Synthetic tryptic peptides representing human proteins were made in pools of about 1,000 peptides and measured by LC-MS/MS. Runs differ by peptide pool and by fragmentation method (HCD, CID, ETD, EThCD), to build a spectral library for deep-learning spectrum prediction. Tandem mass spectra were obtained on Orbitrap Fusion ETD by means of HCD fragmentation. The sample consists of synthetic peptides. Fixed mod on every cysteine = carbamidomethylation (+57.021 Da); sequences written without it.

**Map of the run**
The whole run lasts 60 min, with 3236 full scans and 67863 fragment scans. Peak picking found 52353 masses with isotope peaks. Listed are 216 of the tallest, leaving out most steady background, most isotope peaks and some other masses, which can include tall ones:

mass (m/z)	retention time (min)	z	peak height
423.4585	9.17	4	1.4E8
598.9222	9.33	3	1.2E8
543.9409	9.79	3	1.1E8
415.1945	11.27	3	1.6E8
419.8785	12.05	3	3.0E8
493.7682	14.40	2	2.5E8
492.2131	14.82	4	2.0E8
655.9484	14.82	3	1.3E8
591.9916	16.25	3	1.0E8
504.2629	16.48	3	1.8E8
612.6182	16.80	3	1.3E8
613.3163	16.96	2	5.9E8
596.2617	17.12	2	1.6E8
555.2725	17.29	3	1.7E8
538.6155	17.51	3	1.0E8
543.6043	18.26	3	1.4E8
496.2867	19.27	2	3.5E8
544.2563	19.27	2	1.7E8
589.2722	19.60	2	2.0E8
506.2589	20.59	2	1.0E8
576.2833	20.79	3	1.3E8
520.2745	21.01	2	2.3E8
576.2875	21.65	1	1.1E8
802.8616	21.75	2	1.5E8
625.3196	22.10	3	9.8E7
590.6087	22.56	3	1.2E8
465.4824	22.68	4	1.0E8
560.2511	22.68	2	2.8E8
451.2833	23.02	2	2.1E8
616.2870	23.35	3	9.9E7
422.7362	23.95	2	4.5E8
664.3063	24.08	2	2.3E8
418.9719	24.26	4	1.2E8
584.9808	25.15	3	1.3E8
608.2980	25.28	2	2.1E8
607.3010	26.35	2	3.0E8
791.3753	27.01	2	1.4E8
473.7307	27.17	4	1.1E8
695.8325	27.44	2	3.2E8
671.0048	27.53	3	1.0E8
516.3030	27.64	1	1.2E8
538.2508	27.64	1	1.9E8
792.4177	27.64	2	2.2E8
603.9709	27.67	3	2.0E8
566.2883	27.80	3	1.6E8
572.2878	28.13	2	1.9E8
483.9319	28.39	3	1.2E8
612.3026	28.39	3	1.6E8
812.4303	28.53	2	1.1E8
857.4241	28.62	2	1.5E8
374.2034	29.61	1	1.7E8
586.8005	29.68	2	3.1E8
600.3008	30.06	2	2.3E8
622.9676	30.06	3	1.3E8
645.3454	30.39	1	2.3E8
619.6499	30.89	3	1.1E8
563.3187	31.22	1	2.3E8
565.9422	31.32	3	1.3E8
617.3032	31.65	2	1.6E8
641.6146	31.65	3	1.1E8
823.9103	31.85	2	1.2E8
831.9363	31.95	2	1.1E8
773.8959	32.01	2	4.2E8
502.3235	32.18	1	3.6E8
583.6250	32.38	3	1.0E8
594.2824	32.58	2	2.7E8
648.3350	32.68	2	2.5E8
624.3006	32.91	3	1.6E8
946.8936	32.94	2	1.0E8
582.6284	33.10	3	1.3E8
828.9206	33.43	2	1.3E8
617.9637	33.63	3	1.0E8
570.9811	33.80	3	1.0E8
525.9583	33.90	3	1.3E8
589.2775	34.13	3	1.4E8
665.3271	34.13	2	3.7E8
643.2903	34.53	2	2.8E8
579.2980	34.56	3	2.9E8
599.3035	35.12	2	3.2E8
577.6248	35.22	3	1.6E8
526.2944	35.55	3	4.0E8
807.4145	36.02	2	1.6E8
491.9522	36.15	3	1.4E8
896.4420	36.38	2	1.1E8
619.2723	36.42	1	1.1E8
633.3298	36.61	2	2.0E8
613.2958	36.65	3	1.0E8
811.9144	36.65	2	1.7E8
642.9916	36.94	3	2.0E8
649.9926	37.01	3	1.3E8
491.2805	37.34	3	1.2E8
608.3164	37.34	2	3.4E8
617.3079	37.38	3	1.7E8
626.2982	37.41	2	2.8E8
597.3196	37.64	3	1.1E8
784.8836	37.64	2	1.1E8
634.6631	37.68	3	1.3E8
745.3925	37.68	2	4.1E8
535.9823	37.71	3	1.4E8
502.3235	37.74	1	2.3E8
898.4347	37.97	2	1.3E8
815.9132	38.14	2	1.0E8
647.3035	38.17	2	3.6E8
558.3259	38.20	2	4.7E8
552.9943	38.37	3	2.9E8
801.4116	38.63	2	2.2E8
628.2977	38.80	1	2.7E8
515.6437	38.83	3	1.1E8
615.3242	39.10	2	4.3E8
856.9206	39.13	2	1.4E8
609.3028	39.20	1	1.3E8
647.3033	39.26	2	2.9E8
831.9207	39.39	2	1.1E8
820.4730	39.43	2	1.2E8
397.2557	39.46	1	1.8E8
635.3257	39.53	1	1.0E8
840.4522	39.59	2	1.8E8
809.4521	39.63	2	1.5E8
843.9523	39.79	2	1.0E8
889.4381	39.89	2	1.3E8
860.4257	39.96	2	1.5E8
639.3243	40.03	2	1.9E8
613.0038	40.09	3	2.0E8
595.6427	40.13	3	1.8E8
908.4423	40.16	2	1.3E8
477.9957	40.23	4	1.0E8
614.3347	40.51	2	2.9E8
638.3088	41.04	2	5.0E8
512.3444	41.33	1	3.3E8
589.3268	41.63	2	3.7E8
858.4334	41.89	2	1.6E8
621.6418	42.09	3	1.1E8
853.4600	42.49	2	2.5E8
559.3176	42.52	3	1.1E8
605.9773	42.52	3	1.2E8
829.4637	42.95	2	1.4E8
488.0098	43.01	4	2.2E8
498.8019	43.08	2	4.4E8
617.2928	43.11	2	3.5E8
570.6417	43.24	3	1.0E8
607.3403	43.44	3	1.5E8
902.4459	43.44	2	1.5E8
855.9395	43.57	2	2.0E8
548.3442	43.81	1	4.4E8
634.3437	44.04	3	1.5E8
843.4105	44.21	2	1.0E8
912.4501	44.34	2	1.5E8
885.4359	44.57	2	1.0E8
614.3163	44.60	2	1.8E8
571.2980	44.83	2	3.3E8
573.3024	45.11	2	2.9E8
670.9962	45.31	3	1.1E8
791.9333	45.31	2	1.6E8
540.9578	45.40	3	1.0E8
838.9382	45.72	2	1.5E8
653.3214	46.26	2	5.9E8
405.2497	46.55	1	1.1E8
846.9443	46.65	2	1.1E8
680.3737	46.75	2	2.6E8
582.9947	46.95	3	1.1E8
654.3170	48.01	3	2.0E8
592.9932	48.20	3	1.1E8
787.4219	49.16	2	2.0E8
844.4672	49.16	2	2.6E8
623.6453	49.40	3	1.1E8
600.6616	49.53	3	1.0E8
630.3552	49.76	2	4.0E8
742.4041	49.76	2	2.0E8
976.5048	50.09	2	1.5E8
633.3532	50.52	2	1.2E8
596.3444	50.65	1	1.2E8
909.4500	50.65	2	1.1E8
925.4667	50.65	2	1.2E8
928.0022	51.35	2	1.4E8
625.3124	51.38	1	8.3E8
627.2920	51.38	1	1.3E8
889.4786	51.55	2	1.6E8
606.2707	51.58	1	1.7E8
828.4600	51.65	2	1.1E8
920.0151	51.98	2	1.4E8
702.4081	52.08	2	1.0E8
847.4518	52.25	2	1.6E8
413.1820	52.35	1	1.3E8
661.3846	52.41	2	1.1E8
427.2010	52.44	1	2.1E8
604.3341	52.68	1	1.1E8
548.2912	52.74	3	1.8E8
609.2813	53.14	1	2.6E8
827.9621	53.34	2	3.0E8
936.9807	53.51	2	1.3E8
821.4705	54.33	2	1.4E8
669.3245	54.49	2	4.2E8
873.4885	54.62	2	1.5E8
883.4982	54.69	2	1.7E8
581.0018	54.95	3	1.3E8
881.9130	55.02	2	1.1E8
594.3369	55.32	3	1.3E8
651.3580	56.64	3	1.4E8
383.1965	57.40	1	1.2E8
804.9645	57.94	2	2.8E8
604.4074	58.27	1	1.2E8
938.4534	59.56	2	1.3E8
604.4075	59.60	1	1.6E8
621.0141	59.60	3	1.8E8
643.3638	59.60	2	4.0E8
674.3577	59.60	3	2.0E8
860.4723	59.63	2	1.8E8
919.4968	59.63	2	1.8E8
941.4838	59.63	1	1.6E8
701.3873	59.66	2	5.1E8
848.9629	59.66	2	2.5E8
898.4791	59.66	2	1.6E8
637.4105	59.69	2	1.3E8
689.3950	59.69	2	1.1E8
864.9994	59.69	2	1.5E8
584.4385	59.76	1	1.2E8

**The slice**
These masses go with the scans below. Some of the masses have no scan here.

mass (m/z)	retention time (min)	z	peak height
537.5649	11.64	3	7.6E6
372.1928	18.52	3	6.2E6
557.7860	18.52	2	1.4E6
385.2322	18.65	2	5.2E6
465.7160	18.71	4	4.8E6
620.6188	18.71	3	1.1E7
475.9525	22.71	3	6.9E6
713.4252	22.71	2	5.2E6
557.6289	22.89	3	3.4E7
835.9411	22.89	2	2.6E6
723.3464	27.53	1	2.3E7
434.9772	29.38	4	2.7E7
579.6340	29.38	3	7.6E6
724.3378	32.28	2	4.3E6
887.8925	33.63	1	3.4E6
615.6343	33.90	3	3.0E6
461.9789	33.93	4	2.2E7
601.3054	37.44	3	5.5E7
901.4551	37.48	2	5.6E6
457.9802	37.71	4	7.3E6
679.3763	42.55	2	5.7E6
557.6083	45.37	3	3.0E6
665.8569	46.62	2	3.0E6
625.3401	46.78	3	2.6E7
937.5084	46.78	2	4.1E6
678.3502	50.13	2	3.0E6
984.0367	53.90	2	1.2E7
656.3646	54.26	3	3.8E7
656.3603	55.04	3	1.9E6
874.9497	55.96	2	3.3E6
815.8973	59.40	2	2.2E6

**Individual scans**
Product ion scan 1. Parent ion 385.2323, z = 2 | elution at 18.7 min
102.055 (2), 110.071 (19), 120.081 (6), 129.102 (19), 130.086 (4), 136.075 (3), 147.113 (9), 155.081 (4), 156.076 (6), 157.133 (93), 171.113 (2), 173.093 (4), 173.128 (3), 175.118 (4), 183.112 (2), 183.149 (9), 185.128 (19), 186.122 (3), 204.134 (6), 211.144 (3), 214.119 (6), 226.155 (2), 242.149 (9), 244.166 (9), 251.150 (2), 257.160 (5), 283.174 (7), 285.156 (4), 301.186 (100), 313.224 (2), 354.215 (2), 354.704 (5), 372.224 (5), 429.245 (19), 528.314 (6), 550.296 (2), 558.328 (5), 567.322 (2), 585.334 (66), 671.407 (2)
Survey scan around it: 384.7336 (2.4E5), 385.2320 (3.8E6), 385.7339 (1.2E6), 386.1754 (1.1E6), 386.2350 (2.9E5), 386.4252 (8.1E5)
Call: AIGVGAPGK
Confidence: confident
Matched peaks:
- y1-H2O, 129.102
- y1-NH3, 130.086
- y1, 147.113
- int(PG), 155.081
- a2, 157.133
- int(IG), 171.113
- b2, 185.128
- y2-H2O, 186.122
- y2, 204.134
- int(GVG), 214.119
- b3, 242.149
- y3-H2O, 283.174
- int(GVGA), 285.156
- y3, 301.186
- y4-H2O, 354.215
- y4, 372.224
- y5, 429.245
- y6, 528.314
- y7, 585.334

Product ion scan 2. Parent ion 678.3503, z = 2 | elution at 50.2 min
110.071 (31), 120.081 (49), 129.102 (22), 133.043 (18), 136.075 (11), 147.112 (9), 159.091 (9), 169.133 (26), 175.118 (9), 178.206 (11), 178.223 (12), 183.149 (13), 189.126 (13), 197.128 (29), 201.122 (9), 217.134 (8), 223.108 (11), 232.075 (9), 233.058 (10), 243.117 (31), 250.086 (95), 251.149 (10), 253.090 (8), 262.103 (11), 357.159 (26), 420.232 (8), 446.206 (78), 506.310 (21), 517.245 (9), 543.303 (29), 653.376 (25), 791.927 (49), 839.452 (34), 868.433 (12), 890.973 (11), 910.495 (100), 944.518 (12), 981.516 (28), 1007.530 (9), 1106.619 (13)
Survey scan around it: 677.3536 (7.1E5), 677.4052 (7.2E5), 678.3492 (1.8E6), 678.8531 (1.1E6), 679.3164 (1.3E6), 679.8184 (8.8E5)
Call: HLIAAFWAPVCA
Confidence: confident
Matched peaks:
- H immonium, 110.071
- F immonium, 120.081
- C(cam) immonium, 133.043
- W immonium, 159.091
- int(PV-CO), 169.133
- int(PV), 197.128
- y2-H2O, 232.075
- y2, 250.086
- b2, 251.149
- int(PVC), 357.159
- b7²⁺, 420.232
- y4, 446.206
- b5, 506.310
- y5, 517.245
- b6, 653.376
- b7, 839.452
- b8, 910.495
- b10, 1106.619

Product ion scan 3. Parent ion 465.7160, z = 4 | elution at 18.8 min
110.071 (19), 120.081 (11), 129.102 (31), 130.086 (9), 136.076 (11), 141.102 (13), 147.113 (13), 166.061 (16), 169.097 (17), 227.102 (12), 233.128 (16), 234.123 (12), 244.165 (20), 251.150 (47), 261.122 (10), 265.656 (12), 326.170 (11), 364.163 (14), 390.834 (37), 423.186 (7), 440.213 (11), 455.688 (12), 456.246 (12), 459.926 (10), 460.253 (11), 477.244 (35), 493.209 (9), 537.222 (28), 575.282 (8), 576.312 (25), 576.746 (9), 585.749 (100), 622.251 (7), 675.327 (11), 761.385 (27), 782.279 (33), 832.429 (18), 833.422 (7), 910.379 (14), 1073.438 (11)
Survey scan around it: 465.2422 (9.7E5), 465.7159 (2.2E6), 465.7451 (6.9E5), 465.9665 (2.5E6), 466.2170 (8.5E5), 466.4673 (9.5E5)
Call: IHPEVNPYKCEECGK
Confidence: confident
Matched peaks:
- H immonium, 110.071
- y1-H2O, 129.102
- y1-NH3, 130.086
- Y immonium, 136.076
- y1, 147.113
- int(PE), 227.102
- int(PY-CO), 233.128
- b2, 251.150
- int(PY), 261.122
- int(PEV), 326.170
- y3, 364.163
- y9³⁺, 390.834
- int(PEVN), 440.213
- y7²⁺, 455.688
- b4, 477.244
- y4, 493.209
- y8²⁺, 537.222
- b5, 576.312
- y9-H2O²⁺, 576.746
- y9²⁺, 585.749
- y5, 622.251
- y6, 782.279
- y7, 910.379
- y8, 1073.438

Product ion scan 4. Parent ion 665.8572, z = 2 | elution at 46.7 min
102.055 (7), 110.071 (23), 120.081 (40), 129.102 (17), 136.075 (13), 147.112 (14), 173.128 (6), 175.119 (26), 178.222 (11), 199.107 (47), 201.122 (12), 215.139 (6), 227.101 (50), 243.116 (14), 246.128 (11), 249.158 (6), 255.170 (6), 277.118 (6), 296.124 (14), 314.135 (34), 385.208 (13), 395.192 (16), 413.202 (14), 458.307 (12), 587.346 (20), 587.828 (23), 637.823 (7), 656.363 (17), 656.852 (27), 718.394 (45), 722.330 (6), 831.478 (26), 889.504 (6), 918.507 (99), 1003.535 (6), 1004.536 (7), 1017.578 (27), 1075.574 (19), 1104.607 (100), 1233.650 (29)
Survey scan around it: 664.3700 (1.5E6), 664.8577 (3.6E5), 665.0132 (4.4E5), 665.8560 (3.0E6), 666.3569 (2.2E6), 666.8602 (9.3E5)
Call: PESVSLMEVLAR
Confidence: confident
Matched peaks:
- E immonium, 102.055
- int(SL-CO), 173.128
- y1, 175.119
- a2, 199.107
- int(SL), 201.122
- b2, 227.101
- b3-H2O, 296.124
- b3, 314.135
- a4, 385.208
- b4-H2O, 395.192
- b4, 413.202
- y4, 458.307
- y5, 587.346
- prec-H2O²⁺, 656.852
- y6, 718.394
- y7, 831.478
- y8, 918.507
- y9, 1017.578
- y10, 1104.607
- y11, 1233.650

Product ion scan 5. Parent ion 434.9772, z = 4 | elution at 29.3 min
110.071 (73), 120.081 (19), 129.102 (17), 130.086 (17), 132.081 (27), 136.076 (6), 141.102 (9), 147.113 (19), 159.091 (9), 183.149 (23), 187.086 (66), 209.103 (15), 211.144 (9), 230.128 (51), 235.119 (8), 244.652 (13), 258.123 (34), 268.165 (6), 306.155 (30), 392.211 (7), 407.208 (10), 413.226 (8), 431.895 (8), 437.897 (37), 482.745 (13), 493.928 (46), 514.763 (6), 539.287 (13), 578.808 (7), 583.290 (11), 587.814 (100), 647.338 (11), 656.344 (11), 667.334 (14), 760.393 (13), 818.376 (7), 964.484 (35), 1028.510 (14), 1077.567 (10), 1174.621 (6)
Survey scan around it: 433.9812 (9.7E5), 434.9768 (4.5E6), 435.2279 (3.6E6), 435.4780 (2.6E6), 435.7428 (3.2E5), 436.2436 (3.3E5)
Call: AWPAHPLGFGSRTPDK
Confidence: fairly confident
Matched peaks:
- H immonium, 110.071
- F immonium, 120.081
- y1-H2O, 129.102
- y1-NH3, 130.086
- y1, 147.113
- W immonium, 159.091
- int(PL-CO), 183.149
- int(AH), 209.103
- int(PL), 211.144
- a2, 230.128
- int(HP), 235.119
- b2, 258.123
- int(PLG), 268.165
- int(PAH), 306.155
- y11³⁺, 392.211
- y12³⁺, 437.897
- y9²⁺, 482.745
- y14³⁺, 493.928
- y10²⁺, 539.287
- y11-H2O²⁺, 578.808
- y11²⁺, 587.814
- y12-H2O²⁺, 647.338
- y12²⁺, 656.344
- y7, 760.393
- y9, 964.484
- y10, 1077.567
- y11, 1174.621

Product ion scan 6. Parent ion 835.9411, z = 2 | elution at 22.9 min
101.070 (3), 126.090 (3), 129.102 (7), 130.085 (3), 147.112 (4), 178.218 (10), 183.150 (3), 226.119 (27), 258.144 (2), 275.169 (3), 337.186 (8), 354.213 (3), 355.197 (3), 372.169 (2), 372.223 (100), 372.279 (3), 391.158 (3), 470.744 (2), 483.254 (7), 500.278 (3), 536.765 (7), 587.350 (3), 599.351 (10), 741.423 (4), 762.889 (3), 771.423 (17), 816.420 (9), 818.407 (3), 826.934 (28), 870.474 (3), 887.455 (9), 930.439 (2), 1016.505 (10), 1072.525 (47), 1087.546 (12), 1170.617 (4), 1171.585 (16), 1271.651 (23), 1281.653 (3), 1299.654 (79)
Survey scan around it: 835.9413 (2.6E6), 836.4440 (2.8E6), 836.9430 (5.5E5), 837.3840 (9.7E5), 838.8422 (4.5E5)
Call: EVRSLGVESDVQPQK
Confidence: confident
Matched peaks:
- Q immonium, 101.070
- y1-H2O, 129.102
- y1-NH3, 130.085
- y1, 147.112
- int(QP), 226.119
- y2-NH3, 258.144
- y2, 275.169
- y3-H2O, 354.213
- y3-NH3, 355.197
- y3, 372.223
- b9-NH3²⁺, 470.744
- y4-NH3, 483.254
- y4, 500.278
- b10²⁺, 536.765
- y5, 599.351
- b7, 741.423
- b14²⁺, 762.889
- y14²⁺, 771.423
- prec-H2O²⁺, 826.934
- b8, 870.474
- y8, 930.439
- b10, 1072.525
- b11, 1171.585
- a12, 1271.651
- b12-H2O, 1281.653
- b12, 1299.654

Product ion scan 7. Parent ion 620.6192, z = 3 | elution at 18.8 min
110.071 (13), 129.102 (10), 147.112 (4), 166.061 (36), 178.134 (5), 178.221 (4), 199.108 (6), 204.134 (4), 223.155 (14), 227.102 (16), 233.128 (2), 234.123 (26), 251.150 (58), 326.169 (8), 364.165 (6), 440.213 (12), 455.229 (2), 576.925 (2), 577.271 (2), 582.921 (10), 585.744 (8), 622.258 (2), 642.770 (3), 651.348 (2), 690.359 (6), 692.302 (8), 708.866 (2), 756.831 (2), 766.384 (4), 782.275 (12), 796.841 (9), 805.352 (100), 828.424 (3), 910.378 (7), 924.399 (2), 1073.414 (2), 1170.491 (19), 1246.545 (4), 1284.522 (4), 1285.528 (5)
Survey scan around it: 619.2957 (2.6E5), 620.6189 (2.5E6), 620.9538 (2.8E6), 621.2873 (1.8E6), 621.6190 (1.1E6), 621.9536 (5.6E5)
Same neutral mass as scan 3, at another charge and at about the same time. The peaks in common include scan 3's b2, y1, y3, y5, y6, y7 and y9²⁺.
Call: IHPEVNPYKCEECGK
Confidence: confident
Matched peaks:
- H immonium, 110.071
- y1-H2O, 129.102
- y1, 147.112
- int(PE-CO), 199.108
- y2, 204.134
- a2, 223.155
- int(PE), 227.102
- b2, 251.150
- int(PEV), 326.169
- y3, 364.165
- int(PEVN), 440.213
- y14³⁺, 582.921
- y9²⁺, 585.744
- y5, 622.258
- y10²⁺, 642.770
- b6, 690.359
- y11²⁺, 692.302
- y12²⁺, 756.831
- y6, 782.275
- y13-NH3²⁺, 796.841
- y13²⁺, 805.352
- y7, 910.378
- y9, 1170.491
- y10, 1284.522
- y10+i, 1285.528

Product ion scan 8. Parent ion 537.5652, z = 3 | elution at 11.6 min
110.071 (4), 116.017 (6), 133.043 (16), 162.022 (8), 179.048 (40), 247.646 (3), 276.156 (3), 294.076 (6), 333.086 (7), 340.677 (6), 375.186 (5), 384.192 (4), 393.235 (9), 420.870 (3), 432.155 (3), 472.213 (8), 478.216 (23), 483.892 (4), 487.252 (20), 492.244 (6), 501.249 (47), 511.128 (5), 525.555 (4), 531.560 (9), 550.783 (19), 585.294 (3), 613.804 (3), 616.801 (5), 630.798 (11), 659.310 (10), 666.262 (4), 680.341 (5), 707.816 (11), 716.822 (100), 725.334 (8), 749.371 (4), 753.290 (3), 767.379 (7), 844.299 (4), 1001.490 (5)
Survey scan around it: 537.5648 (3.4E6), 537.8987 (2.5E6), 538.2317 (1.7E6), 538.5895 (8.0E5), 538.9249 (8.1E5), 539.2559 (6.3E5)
Call: RVHTGESPHVCGDC
Confidence: confident
Matched peaks:
- H immonium, 110.071
- C(cam) immonium, 133.043
- y1, 179.048
- b4²⁺, 247.646
- b5²⁺, 276.156
- y2, 294.076
- y3-H2O, 333.086
- b6²⁺, 340.677
- b7-H2O²⁺, 375.186
- b7²⁺, 384.192
- b3, 393.235
- int(VCGD), 432.155
- b9-H2O²⁺, 492.244
- b9²⁺, 501.249
- y4, 511.128
- prec-H2O³⁺, 531.560
- b10²⁺, 550.783
- b11²⁺, 630.798
- b12²⁺, 659.310
- int(PHVCGD), 666.262
- b6, 680.341
- b13-H2O²⁺, 707.816
- b13²⁺, 716.822
- b7-H2O, 749.371
- b7, 767.379
- y7, 844.299
- b9, 1001.490

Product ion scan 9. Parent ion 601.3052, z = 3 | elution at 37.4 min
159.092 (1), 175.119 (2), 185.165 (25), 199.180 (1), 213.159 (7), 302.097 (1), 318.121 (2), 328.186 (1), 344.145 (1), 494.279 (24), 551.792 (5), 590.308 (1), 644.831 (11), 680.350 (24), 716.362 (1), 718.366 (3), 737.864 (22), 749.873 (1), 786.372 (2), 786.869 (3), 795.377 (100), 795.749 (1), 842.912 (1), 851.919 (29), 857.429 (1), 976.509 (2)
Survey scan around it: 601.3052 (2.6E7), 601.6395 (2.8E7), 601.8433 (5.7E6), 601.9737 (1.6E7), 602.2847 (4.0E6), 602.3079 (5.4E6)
Call: VLDDAWDLRGAGVVCR
Confidence: confident
Matched peaks:
- W immonium, 159.092
- y1, 175.119
- a2, 185.165
- b2, 213.159
- int(DDA), 302.097
- y2-NH3, 318.121
- b3, 328.186
- int(LDD), 344.145
- y9²⁺, 494.279
- y10²⁺, 551.792
- y5, 590.308
- y11²⁺, 644.831
- y12²⁺, 680.350
- y7, 718.366
- y13²⁺, 737.864
- y14-H2O²⁺, 786.372
- y14-NH3²⁺, 786.869
- y14²⁺, 795.377
- y15-H2O²⁺, 842.912
- y15²⁺, 851.919

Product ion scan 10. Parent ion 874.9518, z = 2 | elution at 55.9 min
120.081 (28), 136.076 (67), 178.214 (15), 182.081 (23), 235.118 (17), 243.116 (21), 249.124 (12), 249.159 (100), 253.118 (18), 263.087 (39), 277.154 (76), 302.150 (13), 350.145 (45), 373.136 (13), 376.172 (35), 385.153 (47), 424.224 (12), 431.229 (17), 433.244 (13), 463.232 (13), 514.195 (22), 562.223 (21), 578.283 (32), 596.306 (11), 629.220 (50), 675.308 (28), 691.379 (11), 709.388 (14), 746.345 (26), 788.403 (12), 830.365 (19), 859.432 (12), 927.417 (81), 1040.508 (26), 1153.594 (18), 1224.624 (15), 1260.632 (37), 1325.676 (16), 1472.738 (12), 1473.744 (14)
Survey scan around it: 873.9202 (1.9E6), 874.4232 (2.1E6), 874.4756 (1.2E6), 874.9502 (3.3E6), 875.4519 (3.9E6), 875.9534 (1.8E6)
Call: YLFTALLPHDPDLAY
Confidence: confident
Matched peaks:
- F immonium, 120.081
- Y immonium, 136.076
- y1, 182.081
- int(PH), 235.118
- int(FT), 249.124
- a2, 249.159
- y2, 253.118
- b2, 277.154
- int(PHD), 350.145
- b3, 424.224
- int(LFTA), 433.244
- int(LPHD), 463.232
- int(PHDPD), 562.223
- y5, 578.283
- b5, 596.306
- y6-H2O, 675.308
- b6-H2O, 691.379
- b6, 709.388
- y7, 830.365
- y8, 927.417
- y9, 1040.508
- y10, 1153.594
- y11, 1224.624
- y12, 1325.676
- y13, 1472.738
- y13+i, 1473.744

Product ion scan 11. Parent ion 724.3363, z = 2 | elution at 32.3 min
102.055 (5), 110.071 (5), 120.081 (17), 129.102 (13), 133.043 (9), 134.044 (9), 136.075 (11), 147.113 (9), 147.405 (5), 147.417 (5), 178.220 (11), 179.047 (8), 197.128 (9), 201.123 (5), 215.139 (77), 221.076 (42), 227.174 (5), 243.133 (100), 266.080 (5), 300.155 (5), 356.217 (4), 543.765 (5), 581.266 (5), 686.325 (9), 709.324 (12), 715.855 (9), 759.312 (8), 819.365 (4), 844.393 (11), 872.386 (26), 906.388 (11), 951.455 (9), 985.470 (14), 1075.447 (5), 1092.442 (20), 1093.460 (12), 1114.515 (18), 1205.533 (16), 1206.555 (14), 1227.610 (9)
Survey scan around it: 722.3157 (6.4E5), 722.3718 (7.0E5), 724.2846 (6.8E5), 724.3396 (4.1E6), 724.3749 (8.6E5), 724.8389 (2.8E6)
Call: LELGESGHQYLSD
Confidence: confident
Matched peaks:
- E immonium, 102.055
- H immonium, 110.071
- y1, 134.044
- Y immonium, 136.075
- int(LS), 201.123
- a2, 215.139
- y2, 221.076
- b2, 243.133
- int(ELG), 300.155
- b3, 356.217
- b7, 686.325
- y7, 819.365
- y8, 906.388
- b9, 951.455
- y10-NH3, 1075.447
- y10, 1092.442
- y10+i, 1093.460
- b10, 1114.515
- y11, 1205.533
- y11+i, 1206.555
- b11, 1227.610

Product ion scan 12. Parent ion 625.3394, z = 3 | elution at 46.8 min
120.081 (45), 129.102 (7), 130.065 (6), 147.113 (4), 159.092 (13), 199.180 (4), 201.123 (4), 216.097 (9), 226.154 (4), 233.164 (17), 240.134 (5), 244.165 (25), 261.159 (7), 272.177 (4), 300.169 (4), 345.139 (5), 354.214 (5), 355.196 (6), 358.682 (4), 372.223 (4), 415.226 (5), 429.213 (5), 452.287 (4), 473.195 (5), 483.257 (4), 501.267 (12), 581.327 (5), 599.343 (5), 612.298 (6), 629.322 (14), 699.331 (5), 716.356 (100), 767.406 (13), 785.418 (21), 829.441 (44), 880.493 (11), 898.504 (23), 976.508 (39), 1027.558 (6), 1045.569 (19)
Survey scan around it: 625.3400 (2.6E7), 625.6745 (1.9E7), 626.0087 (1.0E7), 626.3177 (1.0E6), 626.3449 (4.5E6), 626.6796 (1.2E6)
Call: EKVLEWLFISQEQPK
Confidence: confident
Matched peaks:
- F immonium, 120.081
- y1-H2O, 129.102
- y1, 147.113
- W immonium, 159.092
- int(IS), 201.123
- int(SQ), 216.097
- y2-H2O, 226.154
- int(LF-CO), 233.164
- b2-H2O, 240.134
- y2, 244.165
- int(LF), 261.159
- int(WL-CO), 272.177
- int(WL), 300.169
- int(SQE), 345.139
- y3-H2O, 354.214
- y3-NH3, 355.196
- y6²⁺, 358.682
- y3, 372.223
- y7²⁺, 415.226
- int(LEW), 429.213
- b4-H2O, 452.287
- int(SQEQ), 473.195
- y4-H2O, 483.257
- y4, 501.267
- b5-H2O, 581.327
- b5, 599.343
- y5-NH3, 612.298
- y5, 629.322
- y6-NH3, 699.331
- y6, 716.356
- b6-H2O, 767.406
- b6, 785.418
- y7, 829.441
- b7-H2O, 880.493
- b7, 898.504
- y8, 976.508
- b8-H2O, 1027.558
- b8, 1045.569

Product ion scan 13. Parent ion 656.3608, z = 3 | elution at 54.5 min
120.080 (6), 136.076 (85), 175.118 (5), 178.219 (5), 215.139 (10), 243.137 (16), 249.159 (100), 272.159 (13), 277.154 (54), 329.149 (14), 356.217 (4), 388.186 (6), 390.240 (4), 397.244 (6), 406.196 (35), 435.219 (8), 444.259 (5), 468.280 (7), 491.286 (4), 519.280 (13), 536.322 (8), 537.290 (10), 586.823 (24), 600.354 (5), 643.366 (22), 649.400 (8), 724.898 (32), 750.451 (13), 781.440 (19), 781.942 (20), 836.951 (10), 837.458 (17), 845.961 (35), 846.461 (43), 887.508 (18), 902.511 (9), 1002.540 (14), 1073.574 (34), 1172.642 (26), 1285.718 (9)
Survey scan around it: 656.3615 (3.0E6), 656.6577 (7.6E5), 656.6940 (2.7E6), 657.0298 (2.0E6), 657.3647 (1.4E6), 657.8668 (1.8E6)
Call: YLELYIVADHTLFLTR
Confidence: confident
Matched peaks:
- F immonium, 120.080
- Y immonium, 136.076
- y1, 175.118
- int(TL), 215.139
- int(LE), 243.137
- a2, 249.159
- b2, 277.154
- int(LEL), 356.217
- b3-H2O, 388.186
- int(LYI), 390.240
- b3, 406.196
- y7²⁺, 444.259
- a4, 491.286
- b4, 519.280
- y4, 536.322
- y9²⁺, 537.290
- y10²⁺, 586.823
- y11²⁺, 643.366
- y5, 649.400
- y12²⁺, 724.898
- y6, 750.451
- y13²⁺, 781.440
- y13²⁺+i, 781.942
- y14-H2O²⁺, 836.951
- b14-H2O²⁺, 837.458
- y14²⁺, 845.961
- b14²⁺, 846.461
- y7, 887.508
- y15²⁺, 902.511
- y8, 1002.540
- y9, 1073.574
- y10, 1172.642
- y11, 1285.718

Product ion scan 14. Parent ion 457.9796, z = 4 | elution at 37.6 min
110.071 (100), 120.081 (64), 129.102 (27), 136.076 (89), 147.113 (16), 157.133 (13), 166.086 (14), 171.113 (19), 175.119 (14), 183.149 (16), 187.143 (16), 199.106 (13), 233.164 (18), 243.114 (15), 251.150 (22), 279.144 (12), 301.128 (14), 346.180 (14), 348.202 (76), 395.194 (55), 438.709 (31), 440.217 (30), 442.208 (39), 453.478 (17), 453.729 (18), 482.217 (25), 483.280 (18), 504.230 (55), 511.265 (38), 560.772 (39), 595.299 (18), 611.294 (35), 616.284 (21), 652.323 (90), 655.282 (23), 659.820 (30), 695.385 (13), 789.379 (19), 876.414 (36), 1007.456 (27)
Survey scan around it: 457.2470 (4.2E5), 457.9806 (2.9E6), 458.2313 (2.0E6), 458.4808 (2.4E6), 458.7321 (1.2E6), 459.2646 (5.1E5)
Call: PLHYPTIMSHGLCFR
Confidence: confident
Matched peaks:
- H immonium, 110.071
- F immonium, 120.081
- Y immonium, 136.076
- int(GL), 171.113
- y1, 175.119
- a2, 183.149
- int(PT), 199.106
- int(LH), 251.150
- int(HY), 301.128
- b6-H2O²⁺, 346.180
- b3, 348.202
- y6²⁺, 395.194
- y7²⁺, 438.709
- y11³⁺, 440.217
- prec-H2O⁴⁺, 453.478
- prec-H2O⁴⁺+i, 453.729
- y3, 482.217
- y8²⁺, 504.230
- b4, 511.265
- y9²⁺, 560.772
- y4, 595.299
- y10²⁺, 611.294
- y5, 652.323
- y11²⁺, 659.820
- y6, 789.379
- y7, 876.414
- y8, 1007.456

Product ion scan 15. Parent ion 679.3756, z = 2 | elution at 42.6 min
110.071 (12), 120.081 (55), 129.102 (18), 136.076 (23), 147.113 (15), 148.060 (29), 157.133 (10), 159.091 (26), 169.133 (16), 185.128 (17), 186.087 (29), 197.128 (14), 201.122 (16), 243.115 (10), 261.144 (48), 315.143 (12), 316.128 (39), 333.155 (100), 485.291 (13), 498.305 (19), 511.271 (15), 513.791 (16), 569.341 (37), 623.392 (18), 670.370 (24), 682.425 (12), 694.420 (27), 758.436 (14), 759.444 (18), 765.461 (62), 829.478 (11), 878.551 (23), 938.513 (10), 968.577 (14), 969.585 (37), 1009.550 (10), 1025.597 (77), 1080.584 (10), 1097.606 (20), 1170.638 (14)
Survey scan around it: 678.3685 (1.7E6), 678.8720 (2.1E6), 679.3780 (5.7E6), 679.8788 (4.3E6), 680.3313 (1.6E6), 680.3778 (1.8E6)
Call: QGFPVGKGLAAALE
Confidence: fairly confident
Matched peaks:
- F immonium, 120.081
- y1, 148.060
- int(LA-CO), 157.133
- int(PV-CO), 169.133
- int(LA), 185.128
- b2, 186.087
- int(PV), 197.128
- y2, 261.144
- b3-H2O, 315.143
- b3-NH3, 316.128
- b3, 333.155
- b5-H2O, 511.271
- b11²⁺, 513.791
- prec-H2O²⁺, 670.370
- y9, 829.478
- b10-NH3, 938.513
- b11-NH3, 1009.550
- y11, 1025.597
- b12-NH3, 1080.584
- b12, 1097.606

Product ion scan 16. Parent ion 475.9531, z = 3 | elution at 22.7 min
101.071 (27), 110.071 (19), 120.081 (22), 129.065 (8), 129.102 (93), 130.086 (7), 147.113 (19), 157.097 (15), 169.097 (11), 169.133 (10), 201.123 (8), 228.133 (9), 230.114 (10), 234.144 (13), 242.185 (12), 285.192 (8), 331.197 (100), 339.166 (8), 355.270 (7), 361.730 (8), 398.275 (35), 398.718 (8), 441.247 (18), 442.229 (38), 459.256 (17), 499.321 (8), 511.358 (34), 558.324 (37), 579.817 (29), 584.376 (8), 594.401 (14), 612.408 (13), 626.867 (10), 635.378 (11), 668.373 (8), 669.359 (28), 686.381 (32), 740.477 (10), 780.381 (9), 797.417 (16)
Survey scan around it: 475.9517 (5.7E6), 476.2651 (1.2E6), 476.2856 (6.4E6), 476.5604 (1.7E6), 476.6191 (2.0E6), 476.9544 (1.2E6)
Call: GVKIITQQVQPSK
Confidence: confident
Matched peaks:
- Q immonium, 101.071
- a2, 129.102
- y1-NH3, 130.086
- y1, 147.113
- b2, 157.097
- int(QV), 228.133
- int(TQ), 230.114
- y2, 234.144
- int(KI), 242.185
- b3, 285.192
- y3, 331.197
- int(KII), 355.270
- b7-H2O²⁺, 361.730
- b4, 398.275
- y7-H2O²⁺, 398.718
- y4-H2O, 441.247
- y4-NH3, 442.229
- y4, 459.256
- b5, 511.358
- y5, 558.324
- b6-H2O, 594.401
- b6, 612.408
- y11-NH3²⁺, 626.867
- y11²⁺, 635.378
- y6-H2O, 668.373
- y6-NH3, 669.359
- y6, 686.381
- y7-NH3, 797.417

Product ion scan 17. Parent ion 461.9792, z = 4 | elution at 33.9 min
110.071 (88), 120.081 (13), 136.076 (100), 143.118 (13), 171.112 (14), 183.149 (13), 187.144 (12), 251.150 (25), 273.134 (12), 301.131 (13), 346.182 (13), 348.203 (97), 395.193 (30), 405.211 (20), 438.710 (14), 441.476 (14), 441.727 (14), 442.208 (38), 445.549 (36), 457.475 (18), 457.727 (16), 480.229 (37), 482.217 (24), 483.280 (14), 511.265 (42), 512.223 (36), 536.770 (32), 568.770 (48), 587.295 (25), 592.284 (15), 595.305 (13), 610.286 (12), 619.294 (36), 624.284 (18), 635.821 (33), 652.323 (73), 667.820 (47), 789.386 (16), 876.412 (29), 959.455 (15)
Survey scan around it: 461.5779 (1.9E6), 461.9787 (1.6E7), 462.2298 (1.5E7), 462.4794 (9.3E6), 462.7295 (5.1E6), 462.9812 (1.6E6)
Relative to scan 14, the neutral mass is about 16.00 Da heavier. Recurring here: scan 14's b4, y3, y4, y5, y6, y6²⁺, y7 and y7²⁺. Moved by the same mass, divided by the ion's charge: scan 14's y8²⁺ to 512.223, y9²⁺ to 568.770, y10²⁺ to 619.294, y11²⁺ to 667.820, y11³⁺ to 445.549.
Call: PLHYPTIM(+15.99)SHGLCFR
Confidence: confident
Matched peaks:
- H immonium, 110.071
- F immonium, 120.081
- Y immonium, 136.076
- int(GL-CO), 143.118
- int(GL), 171.112
- a2, 183.149
- int(LH), 251.150
- int(HY-CO), 273.134
- int(HY), 301.131
- b6-H2O²⁺, 346.182
- b3, 348.203
- y6²⁺, 395.193
- y7²⁺, 438.710
- y11³⁺, 445.549
- prec-H2O⁴⁺, 457.475
- prec-H2O⁴⁺+i, 457.727
- y8-CH4SO²⁺, 480.229
- y3, 482.217
- b4, 511.265
- y8²⁺, 512.223
- y9-CH4SO²⁺, 536.770
- y9²⁺, 568.770
- y10-CH4SO²⁺, 587.295
- y4, 595.305
- y10-H2O²⁺, 610.286
- y10²⁺, 619.294
- y11-CH4SO²⁺, 635.821
- y5, 652.323
- y11²⁺, 667.820
- y6, 789.386
- y7, 876.412
- y8-CH4SO, 959.455

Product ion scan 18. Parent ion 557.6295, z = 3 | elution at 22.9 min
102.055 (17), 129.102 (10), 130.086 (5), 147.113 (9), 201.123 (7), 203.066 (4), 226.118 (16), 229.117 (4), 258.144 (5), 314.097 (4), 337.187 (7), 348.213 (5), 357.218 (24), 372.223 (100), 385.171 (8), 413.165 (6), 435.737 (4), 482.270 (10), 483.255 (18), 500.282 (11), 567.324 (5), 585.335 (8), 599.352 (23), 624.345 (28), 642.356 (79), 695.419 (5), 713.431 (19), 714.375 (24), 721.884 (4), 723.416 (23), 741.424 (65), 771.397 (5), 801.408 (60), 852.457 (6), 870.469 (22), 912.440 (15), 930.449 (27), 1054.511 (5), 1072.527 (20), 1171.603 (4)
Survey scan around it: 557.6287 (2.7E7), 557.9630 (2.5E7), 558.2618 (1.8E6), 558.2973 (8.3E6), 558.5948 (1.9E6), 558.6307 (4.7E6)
The same neutral mass as scan 6, at another charge and at about the same time. Shared peaks include scan 6's b8, b10, b11, y1, y3, y4, y5 and y8.
Call: EVRSLGVESDVQPQK
Confidence: confident
Matched peaks:
- a1, 102.055
- y1-H2O, 129.102
- y1-NH3, 130.086
- y1, 147.113
- a2, 201.123
- int(SD), 203.066
- int(QP), 226.118
- b2, 229.117
- y2-NH3, 258.144
- int(RSL), 357.218
- y3, 372.223
- b8²⁺, 435.737
- y4-H2O, 482.270
- y4-NH3, 483.255
- y4, 500.282
- b5-H2O, 567.324
- b5, 585.335
- y5, 599.352
- b6-H2O, 624.345
- b6, 642.356
- a7, 713.431
- y6, 714.375
- y13²⁺, 721.884
- b7-H2O, 723.416
- b7, 741.424
- y7, 801.408
- b8-H2O, 852.457
- b8, 870.469
- y8-H2O, 912.440
- y8, 930.449
- b10-H2O, 1054.511
- b10, 1072.527
- b11, 1171.603

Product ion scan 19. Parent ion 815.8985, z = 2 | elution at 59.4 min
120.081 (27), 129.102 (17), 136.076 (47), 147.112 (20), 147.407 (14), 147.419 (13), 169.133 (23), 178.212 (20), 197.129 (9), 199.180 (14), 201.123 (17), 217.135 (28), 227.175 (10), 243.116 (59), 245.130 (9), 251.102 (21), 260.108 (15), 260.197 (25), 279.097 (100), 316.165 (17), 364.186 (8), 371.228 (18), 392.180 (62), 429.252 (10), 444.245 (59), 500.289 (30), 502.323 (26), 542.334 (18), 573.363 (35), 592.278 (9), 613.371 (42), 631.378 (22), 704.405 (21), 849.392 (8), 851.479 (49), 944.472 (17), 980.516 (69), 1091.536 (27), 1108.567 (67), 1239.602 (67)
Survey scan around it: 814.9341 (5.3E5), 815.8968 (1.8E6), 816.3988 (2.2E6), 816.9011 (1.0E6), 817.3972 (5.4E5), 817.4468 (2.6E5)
Call: YDIMQEFMALELK
Confidence: confident
Matched peaks:
- F immonium, 120.081
- y1-H2O, 129.102
- Y immonium, 136.076
- y1, 147.112
- int(IM-CO), 217.135
- int(IM), 245.130
- a2, 251.102
- int(MQ), 260.108
- y2, 260.197
- b2, 279.097
- int(MAL), 316.165
- a3, 364.186
- y3-H2O, 371.228
- b3, 392.180
- y4, 502.323
- y5, 573.363
- y6, 704.405
- y7, 851.479
- y8, 980.516
- y9-NH3, 1091.536
- y9, 1108.567
- y10, 1239.602

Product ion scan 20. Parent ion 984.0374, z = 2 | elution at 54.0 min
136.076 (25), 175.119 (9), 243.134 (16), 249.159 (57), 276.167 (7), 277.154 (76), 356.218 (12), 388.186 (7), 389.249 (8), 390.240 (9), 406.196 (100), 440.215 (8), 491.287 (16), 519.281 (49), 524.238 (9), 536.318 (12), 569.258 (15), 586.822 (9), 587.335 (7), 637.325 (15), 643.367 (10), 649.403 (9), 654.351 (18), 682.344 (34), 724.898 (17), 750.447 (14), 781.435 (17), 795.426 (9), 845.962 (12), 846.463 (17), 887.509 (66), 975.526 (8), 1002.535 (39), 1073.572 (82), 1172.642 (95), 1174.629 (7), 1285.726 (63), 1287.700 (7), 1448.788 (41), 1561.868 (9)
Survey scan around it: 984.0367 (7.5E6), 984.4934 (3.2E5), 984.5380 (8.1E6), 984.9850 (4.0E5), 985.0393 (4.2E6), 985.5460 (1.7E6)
Same neutral mass as scan 13, in a different charge state. The peaks in common include scan 13's y9, y10, y10²⁺, y11, y11²⁺, y12²⁺, y13²⁺ and y14²⁺.
Call: YLELYIVADHTLFLTR
Confidence: confident
Matched peaks:
- Y immonium, 136.076
- y1, 175.119
- int(LE), 243.134
- a2, 249.159
- y2, 276.167
- b2, 277.154
- int(LEL), 356.218
- b3-H2O, 388.186
- y3, 389.249
- int(LYI), 390.240
- b3, 406.196
- a4, 491.287
- b4, 519.281
- y4, 536.318
- y10²⁺, 586.822
- y11²⁺, 643.367
- y5, 649.403
- a5, 654.351
- b5, 682.344
- y12²⁺, 724.898
- y6, 750.447
- y13²⁺, 781.435
- b6, 795.426
- y14²⁺, 845.962
- y14²⁺+i, 846.463
- y7, 887.509
- prec-NH3²⁺, 975.526
- y8, 1002.535
- y9, 1073.572
- y10, 1172.642
- y11, 1285.726
- y12, 1448.788
- y13, 1561.868

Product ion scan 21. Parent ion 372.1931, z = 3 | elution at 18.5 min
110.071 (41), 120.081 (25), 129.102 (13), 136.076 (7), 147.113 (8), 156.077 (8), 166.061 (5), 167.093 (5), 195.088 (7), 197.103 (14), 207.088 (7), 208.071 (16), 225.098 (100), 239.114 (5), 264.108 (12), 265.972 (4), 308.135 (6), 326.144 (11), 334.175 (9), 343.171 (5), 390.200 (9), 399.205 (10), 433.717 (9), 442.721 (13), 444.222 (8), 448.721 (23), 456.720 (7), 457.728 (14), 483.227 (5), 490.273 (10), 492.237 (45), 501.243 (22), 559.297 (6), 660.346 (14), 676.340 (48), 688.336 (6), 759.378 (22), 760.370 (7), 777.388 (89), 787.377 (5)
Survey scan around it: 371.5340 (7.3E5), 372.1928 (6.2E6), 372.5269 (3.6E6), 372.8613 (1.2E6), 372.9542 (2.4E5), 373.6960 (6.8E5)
Call: LSHTGERPFA
Confidence: confident
Matched peaks:
- H immonium, 110.071
- F immonium, 120.081
- int(SH-CO), 197.103
- int(SH-H2O), 207.088
- int(SH), 225.098
- int(HT), 239.114
- int(SHT-H2O), 308.135
- int(SHT), 326.144
- y3, 334.175
- int(GER), 343.171
- int(TGER), 444.222
- y8-H2O²⁺, 448.721
- y8²⁺, 457.728
- y4, 490.273
- y9-H2O²⁺, 492.237
- y9²⁺, 501.243
- y6, 676.340
- y7-H2O, 759.378
- y7-H2O+i, 760.370
- y7, 777.388

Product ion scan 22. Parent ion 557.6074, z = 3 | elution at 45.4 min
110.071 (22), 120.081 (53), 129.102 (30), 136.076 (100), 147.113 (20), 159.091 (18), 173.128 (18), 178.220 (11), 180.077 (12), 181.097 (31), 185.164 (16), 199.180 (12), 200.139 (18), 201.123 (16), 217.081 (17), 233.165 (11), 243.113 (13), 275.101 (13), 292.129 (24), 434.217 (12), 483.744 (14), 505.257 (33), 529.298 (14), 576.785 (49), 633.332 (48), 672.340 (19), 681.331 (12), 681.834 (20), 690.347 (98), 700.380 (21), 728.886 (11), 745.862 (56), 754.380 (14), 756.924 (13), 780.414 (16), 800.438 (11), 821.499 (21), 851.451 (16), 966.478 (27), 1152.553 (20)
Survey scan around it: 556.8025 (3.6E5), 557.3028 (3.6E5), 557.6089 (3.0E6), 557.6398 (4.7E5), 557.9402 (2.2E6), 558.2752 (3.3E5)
Call: YQNLWDAFKAVCR
Confidence: confident
Matched peaks:
- F immonium, 120.081
- Y immonium, 136.076
- W immonium, 159.091
- int(KA), 200.139
- int(QN), 243.113
- b2-NH3, 275.101
- b2, 292.129
- y3, 434.217
- y8²⁺, 483.744
- y4, 505.257
- y9²⁺, 576.785
- y11-H2O²⁺, 681.331
- y11-NH3²⁺, 681.834
- y11²⁺, 690.347
- y12-NH3²⁺, 745.862
- y12²⁺, 754.380
- y6, 780.414
- y7, 851.451
- y8, 966.478
- y9, 1152.553

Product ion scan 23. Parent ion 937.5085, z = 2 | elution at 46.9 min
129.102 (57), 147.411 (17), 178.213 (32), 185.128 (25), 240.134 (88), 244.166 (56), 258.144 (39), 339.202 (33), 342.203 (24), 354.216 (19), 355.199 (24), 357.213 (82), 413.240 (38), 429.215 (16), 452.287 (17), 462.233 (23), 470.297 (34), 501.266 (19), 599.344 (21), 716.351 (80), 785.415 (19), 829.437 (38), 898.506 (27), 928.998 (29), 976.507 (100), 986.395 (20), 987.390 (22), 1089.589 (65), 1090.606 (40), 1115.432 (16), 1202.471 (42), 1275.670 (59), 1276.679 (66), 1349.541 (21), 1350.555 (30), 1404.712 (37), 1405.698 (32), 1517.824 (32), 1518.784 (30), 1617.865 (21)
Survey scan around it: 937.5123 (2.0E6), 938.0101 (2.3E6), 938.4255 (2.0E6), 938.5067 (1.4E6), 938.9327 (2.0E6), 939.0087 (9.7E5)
The same neutral mass as scan 12, in a different charge state and at about the same time. Shared peaks include scan 12's b5, b6, b7, y2, y4, y6, y7 and y8.
Call: EKVLEWLFISQEQPK
Confidence: confident
Matched peaks:
- y1-H2O, 129.102
- b2-H2O, 240.134
- y2, 244.166
- b2, 258.144
- b3-H2O, 339.202
- int(VLE), 342.203
- y3-H2O, 354.216
- y3-NH3, 355.199
- b3, 357.213
- int(LEW), 429.215
- b4-H2O, 452.287
- b4, 470.297
- y4, 501.266
- b5, 599.344
- y6, 716.351
- b6, 785.415
- y7, 829.437
- b7, 898.506
- prec-NH3²⁺, 928.998
- y8, 976.507
- y9, 1089.589
- y9+i, 1090.606
- y10, 1275.670
- y10+i, 1276.679
- y11, 1404.712
- y11+i, 1405.698

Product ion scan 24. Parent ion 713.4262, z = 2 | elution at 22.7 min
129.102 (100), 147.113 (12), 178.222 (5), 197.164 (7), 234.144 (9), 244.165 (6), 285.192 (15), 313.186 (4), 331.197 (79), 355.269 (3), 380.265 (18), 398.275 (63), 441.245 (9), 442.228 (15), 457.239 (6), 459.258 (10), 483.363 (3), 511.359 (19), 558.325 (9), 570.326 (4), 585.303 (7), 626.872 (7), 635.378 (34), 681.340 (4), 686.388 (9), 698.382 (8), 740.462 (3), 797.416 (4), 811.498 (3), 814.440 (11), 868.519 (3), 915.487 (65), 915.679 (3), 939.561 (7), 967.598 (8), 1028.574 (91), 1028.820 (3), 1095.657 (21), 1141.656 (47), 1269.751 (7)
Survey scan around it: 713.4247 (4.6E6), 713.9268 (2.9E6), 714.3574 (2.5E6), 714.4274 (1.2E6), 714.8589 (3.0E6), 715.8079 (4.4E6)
The same neutral mass as scan 16, at another charge and at about the same time. Shared peaks include that scan's b5, y1, y2, y3, y4, y5, y6 and y11²⁺.
Call: GVKIITQQVQPSK
Confidence: confident
Matched peaks:
- a2, 129.102
- y1, 147.113
- y2, 234.144
- b3, 285.192
- y3-H2O, 313.186
- y3, 331.197
- int(KII), 355.269
- b4-H2O, 380.265
- b4, 398.275
- y4-H2O, 441.245
- y4-NH3, 442.228
- int(TQQV), 457.239
- y4, 459.258
- a5, 483.363
- b5, 511.359
- y5, 558.325
- y11-NH3²⁺, 626.872
- y11²⁺, 635.378
- y6, 686.388
- b7, 740.462
- y7-NH3, 797.416
- y7, 814.440
- b8, 868.519
- y8, 915.487
- b9, 967.598
- y9, 1028.574
- b10, 1095.657
- y10, 1141.656
- y11, 1269.751

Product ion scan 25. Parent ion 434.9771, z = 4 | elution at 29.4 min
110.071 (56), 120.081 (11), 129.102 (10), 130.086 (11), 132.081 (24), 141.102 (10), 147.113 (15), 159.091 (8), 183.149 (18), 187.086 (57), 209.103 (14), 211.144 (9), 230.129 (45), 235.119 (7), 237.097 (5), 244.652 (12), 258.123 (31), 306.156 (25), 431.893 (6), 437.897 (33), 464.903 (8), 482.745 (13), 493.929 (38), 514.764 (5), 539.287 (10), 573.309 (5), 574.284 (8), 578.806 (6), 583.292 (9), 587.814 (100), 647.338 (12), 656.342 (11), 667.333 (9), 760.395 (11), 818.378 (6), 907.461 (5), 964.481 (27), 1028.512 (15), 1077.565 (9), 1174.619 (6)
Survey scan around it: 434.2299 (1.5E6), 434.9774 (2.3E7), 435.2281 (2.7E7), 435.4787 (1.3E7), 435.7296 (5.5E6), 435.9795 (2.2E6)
Same precursor as scan 5 and at about the same time. Shared peaks include that scan's y9²⁺, y10, y10²⁺, y11, y11²⁺, y12²⁺, y12³⁺ and y14³⁺.
Call: AWPAHPLGFGSRTPDK
Confidence: confident
Matched peaks:
- H immonium, 110.071
- F immonium, 120.081
- y1-H2O, 129.102
- y1-NH3, 130.086
- y1, 147.113
- W immonium, 159.091
- int(PL-CO), 183.149
- int(AH), 209.103
- int(PL), 211.144
- a2, 230.129
- int(HP), 235.119
- b2, 258.123
- int(PAH), 306.156
- y12³⁺, 437.897
- y9²⁺, 482.745
- y14³⁺, 493.929
- y10²⁺, 539.287
- int(PAHPLG), 573.309
- y11-H2O²⁺, 578.806
- y11²⁺, 587.814
- y12-H2O²⁺, 647.338
- y12²⁺, 656.342
- y7, 760.395
- y8, 907.461
- y9, 964.481
- y10, 1077.565
- y11, 1174.619

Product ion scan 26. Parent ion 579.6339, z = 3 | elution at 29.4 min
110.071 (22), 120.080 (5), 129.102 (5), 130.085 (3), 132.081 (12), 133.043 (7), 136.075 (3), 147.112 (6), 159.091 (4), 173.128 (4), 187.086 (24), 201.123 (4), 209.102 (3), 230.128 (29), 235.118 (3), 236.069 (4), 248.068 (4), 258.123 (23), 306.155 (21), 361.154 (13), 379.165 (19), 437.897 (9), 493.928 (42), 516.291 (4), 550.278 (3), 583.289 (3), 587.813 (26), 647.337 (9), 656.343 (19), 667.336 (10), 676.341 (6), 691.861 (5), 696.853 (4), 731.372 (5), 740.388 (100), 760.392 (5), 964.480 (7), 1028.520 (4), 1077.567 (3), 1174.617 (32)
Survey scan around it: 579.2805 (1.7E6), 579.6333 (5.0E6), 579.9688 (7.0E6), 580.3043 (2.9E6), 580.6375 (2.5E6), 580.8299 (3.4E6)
Same neutral mass as scan 5, in a different charge state and at about the same time. The peaks in common include that scan's y1, y7, y9, y10, y11, y11²⁺, y12²⁺ and y14³⁺.
Call: AWPAHPLGFGSRTPDK
Confidence: confident
Matched peaks:
- H immonium, 110.071
- F immonium, 120.080
- y1-H2O, 129.102
- y1-NH3, 130.085
- y1, 147.112
- W immonium, 159.091
- int(AH), 209.102
- a2, 230.128
- int(HP), 235.118
- b2, 258.123
- int(PAH), 306.155
- y14³⁺, 493.928
- int(PAHPL), 516.291
- y11²⁺, 587.813
- y12-H2O²⁺, 647.337
- y12²⁺, 656.343
- y13²⁺, 691.861
- y14²⁺, 740.388
- y7, 760.392
- y9, 964.480
- y10, 1077.567
- y11, 1174.617

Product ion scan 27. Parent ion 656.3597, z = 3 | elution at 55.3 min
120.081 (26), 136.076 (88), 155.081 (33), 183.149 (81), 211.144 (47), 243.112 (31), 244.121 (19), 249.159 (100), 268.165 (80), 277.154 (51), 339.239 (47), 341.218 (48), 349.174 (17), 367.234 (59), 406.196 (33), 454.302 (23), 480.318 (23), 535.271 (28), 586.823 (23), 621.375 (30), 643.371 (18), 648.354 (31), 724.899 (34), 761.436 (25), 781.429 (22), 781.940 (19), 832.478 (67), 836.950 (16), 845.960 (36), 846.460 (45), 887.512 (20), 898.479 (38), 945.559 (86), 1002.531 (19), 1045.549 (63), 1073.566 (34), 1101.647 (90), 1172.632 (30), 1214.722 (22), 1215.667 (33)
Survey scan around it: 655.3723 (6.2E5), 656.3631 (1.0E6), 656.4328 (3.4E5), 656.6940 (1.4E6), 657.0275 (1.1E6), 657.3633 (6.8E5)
The same neutral mass as scan 20, in a different charge state. Recurring here: that scan's y8, y9, y10, y10²⁺, y11²⁺, y12²⁺, y13²⁺ and y14²⁺.
Call: YLELYIVADHTLFLTR
Confidence: confident
Matched peaks:
- F immonium, 120.081
- Y immonium, 136.076
- a2, 249.159
- b2, 277.154
- b3, 406.196
- y10²⁺, 586.823
- y11²⁺, 643.371
- y12²⁺, 724.899
- y13²⁺, 781.429
- y13²⁺+i, 781.940
- y14-H2O²⁺, 836.950
- y14²⁺, 845.960
- b14²⁺, 846.460
- y7, 887.512
- y8, 1002.531
- y9, 1073.566
- y10, 1172.632

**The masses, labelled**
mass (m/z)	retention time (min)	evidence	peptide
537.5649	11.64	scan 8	RVHTGESPHVCGDC
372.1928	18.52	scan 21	LSHTGERPFA
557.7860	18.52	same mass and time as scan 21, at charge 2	LSHTGERPFA
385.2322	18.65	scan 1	AIGVGAPGK
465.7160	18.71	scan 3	IHPEVNPYKCEECGK
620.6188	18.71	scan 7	IHPEVNPYKCEECGK
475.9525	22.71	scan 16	GVKIITQQVQPSK
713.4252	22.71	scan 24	GVKIITQQVQPSK
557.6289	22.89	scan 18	EVRSLGVESDVQPQK
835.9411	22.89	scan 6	EVRSLGVESDVQPQK
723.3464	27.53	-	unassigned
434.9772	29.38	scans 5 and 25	AWPAHPLGFGSRTPDK
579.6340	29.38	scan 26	AWPAHPLGFGSRTPDK
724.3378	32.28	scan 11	LELGESGHQYLSD
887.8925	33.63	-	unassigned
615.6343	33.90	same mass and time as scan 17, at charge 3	PLHYPTIM(+15.99)SHGLCFR
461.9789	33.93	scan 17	PLHYPTIM(+15.99)SHGLCFR
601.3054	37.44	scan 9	VLDDAWDLRGAGVVCR
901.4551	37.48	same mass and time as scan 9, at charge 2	VLDDAWDLRGAGVVCR
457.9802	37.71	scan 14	PLHYPTIMSHGLCFR
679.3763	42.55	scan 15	QGFPVGKGLAAALE
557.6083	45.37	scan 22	YQNLWDAFKAVCR
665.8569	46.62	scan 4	PESVSLMEVLAR
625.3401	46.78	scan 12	EKVLEWLFISQEQPK
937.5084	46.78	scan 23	EKVLEWLFISQEQPK
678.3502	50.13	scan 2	HLIAAFWAPVCA
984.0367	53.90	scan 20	YLELYIVADHTLFLTR
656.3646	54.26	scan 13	YLELYIVADHTLFLTR
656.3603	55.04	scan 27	YLELYIVADHTLFLTR
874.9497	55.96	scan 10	YLFTALLPHDPDLAY
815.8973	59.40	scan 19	YDIMQEFMALELK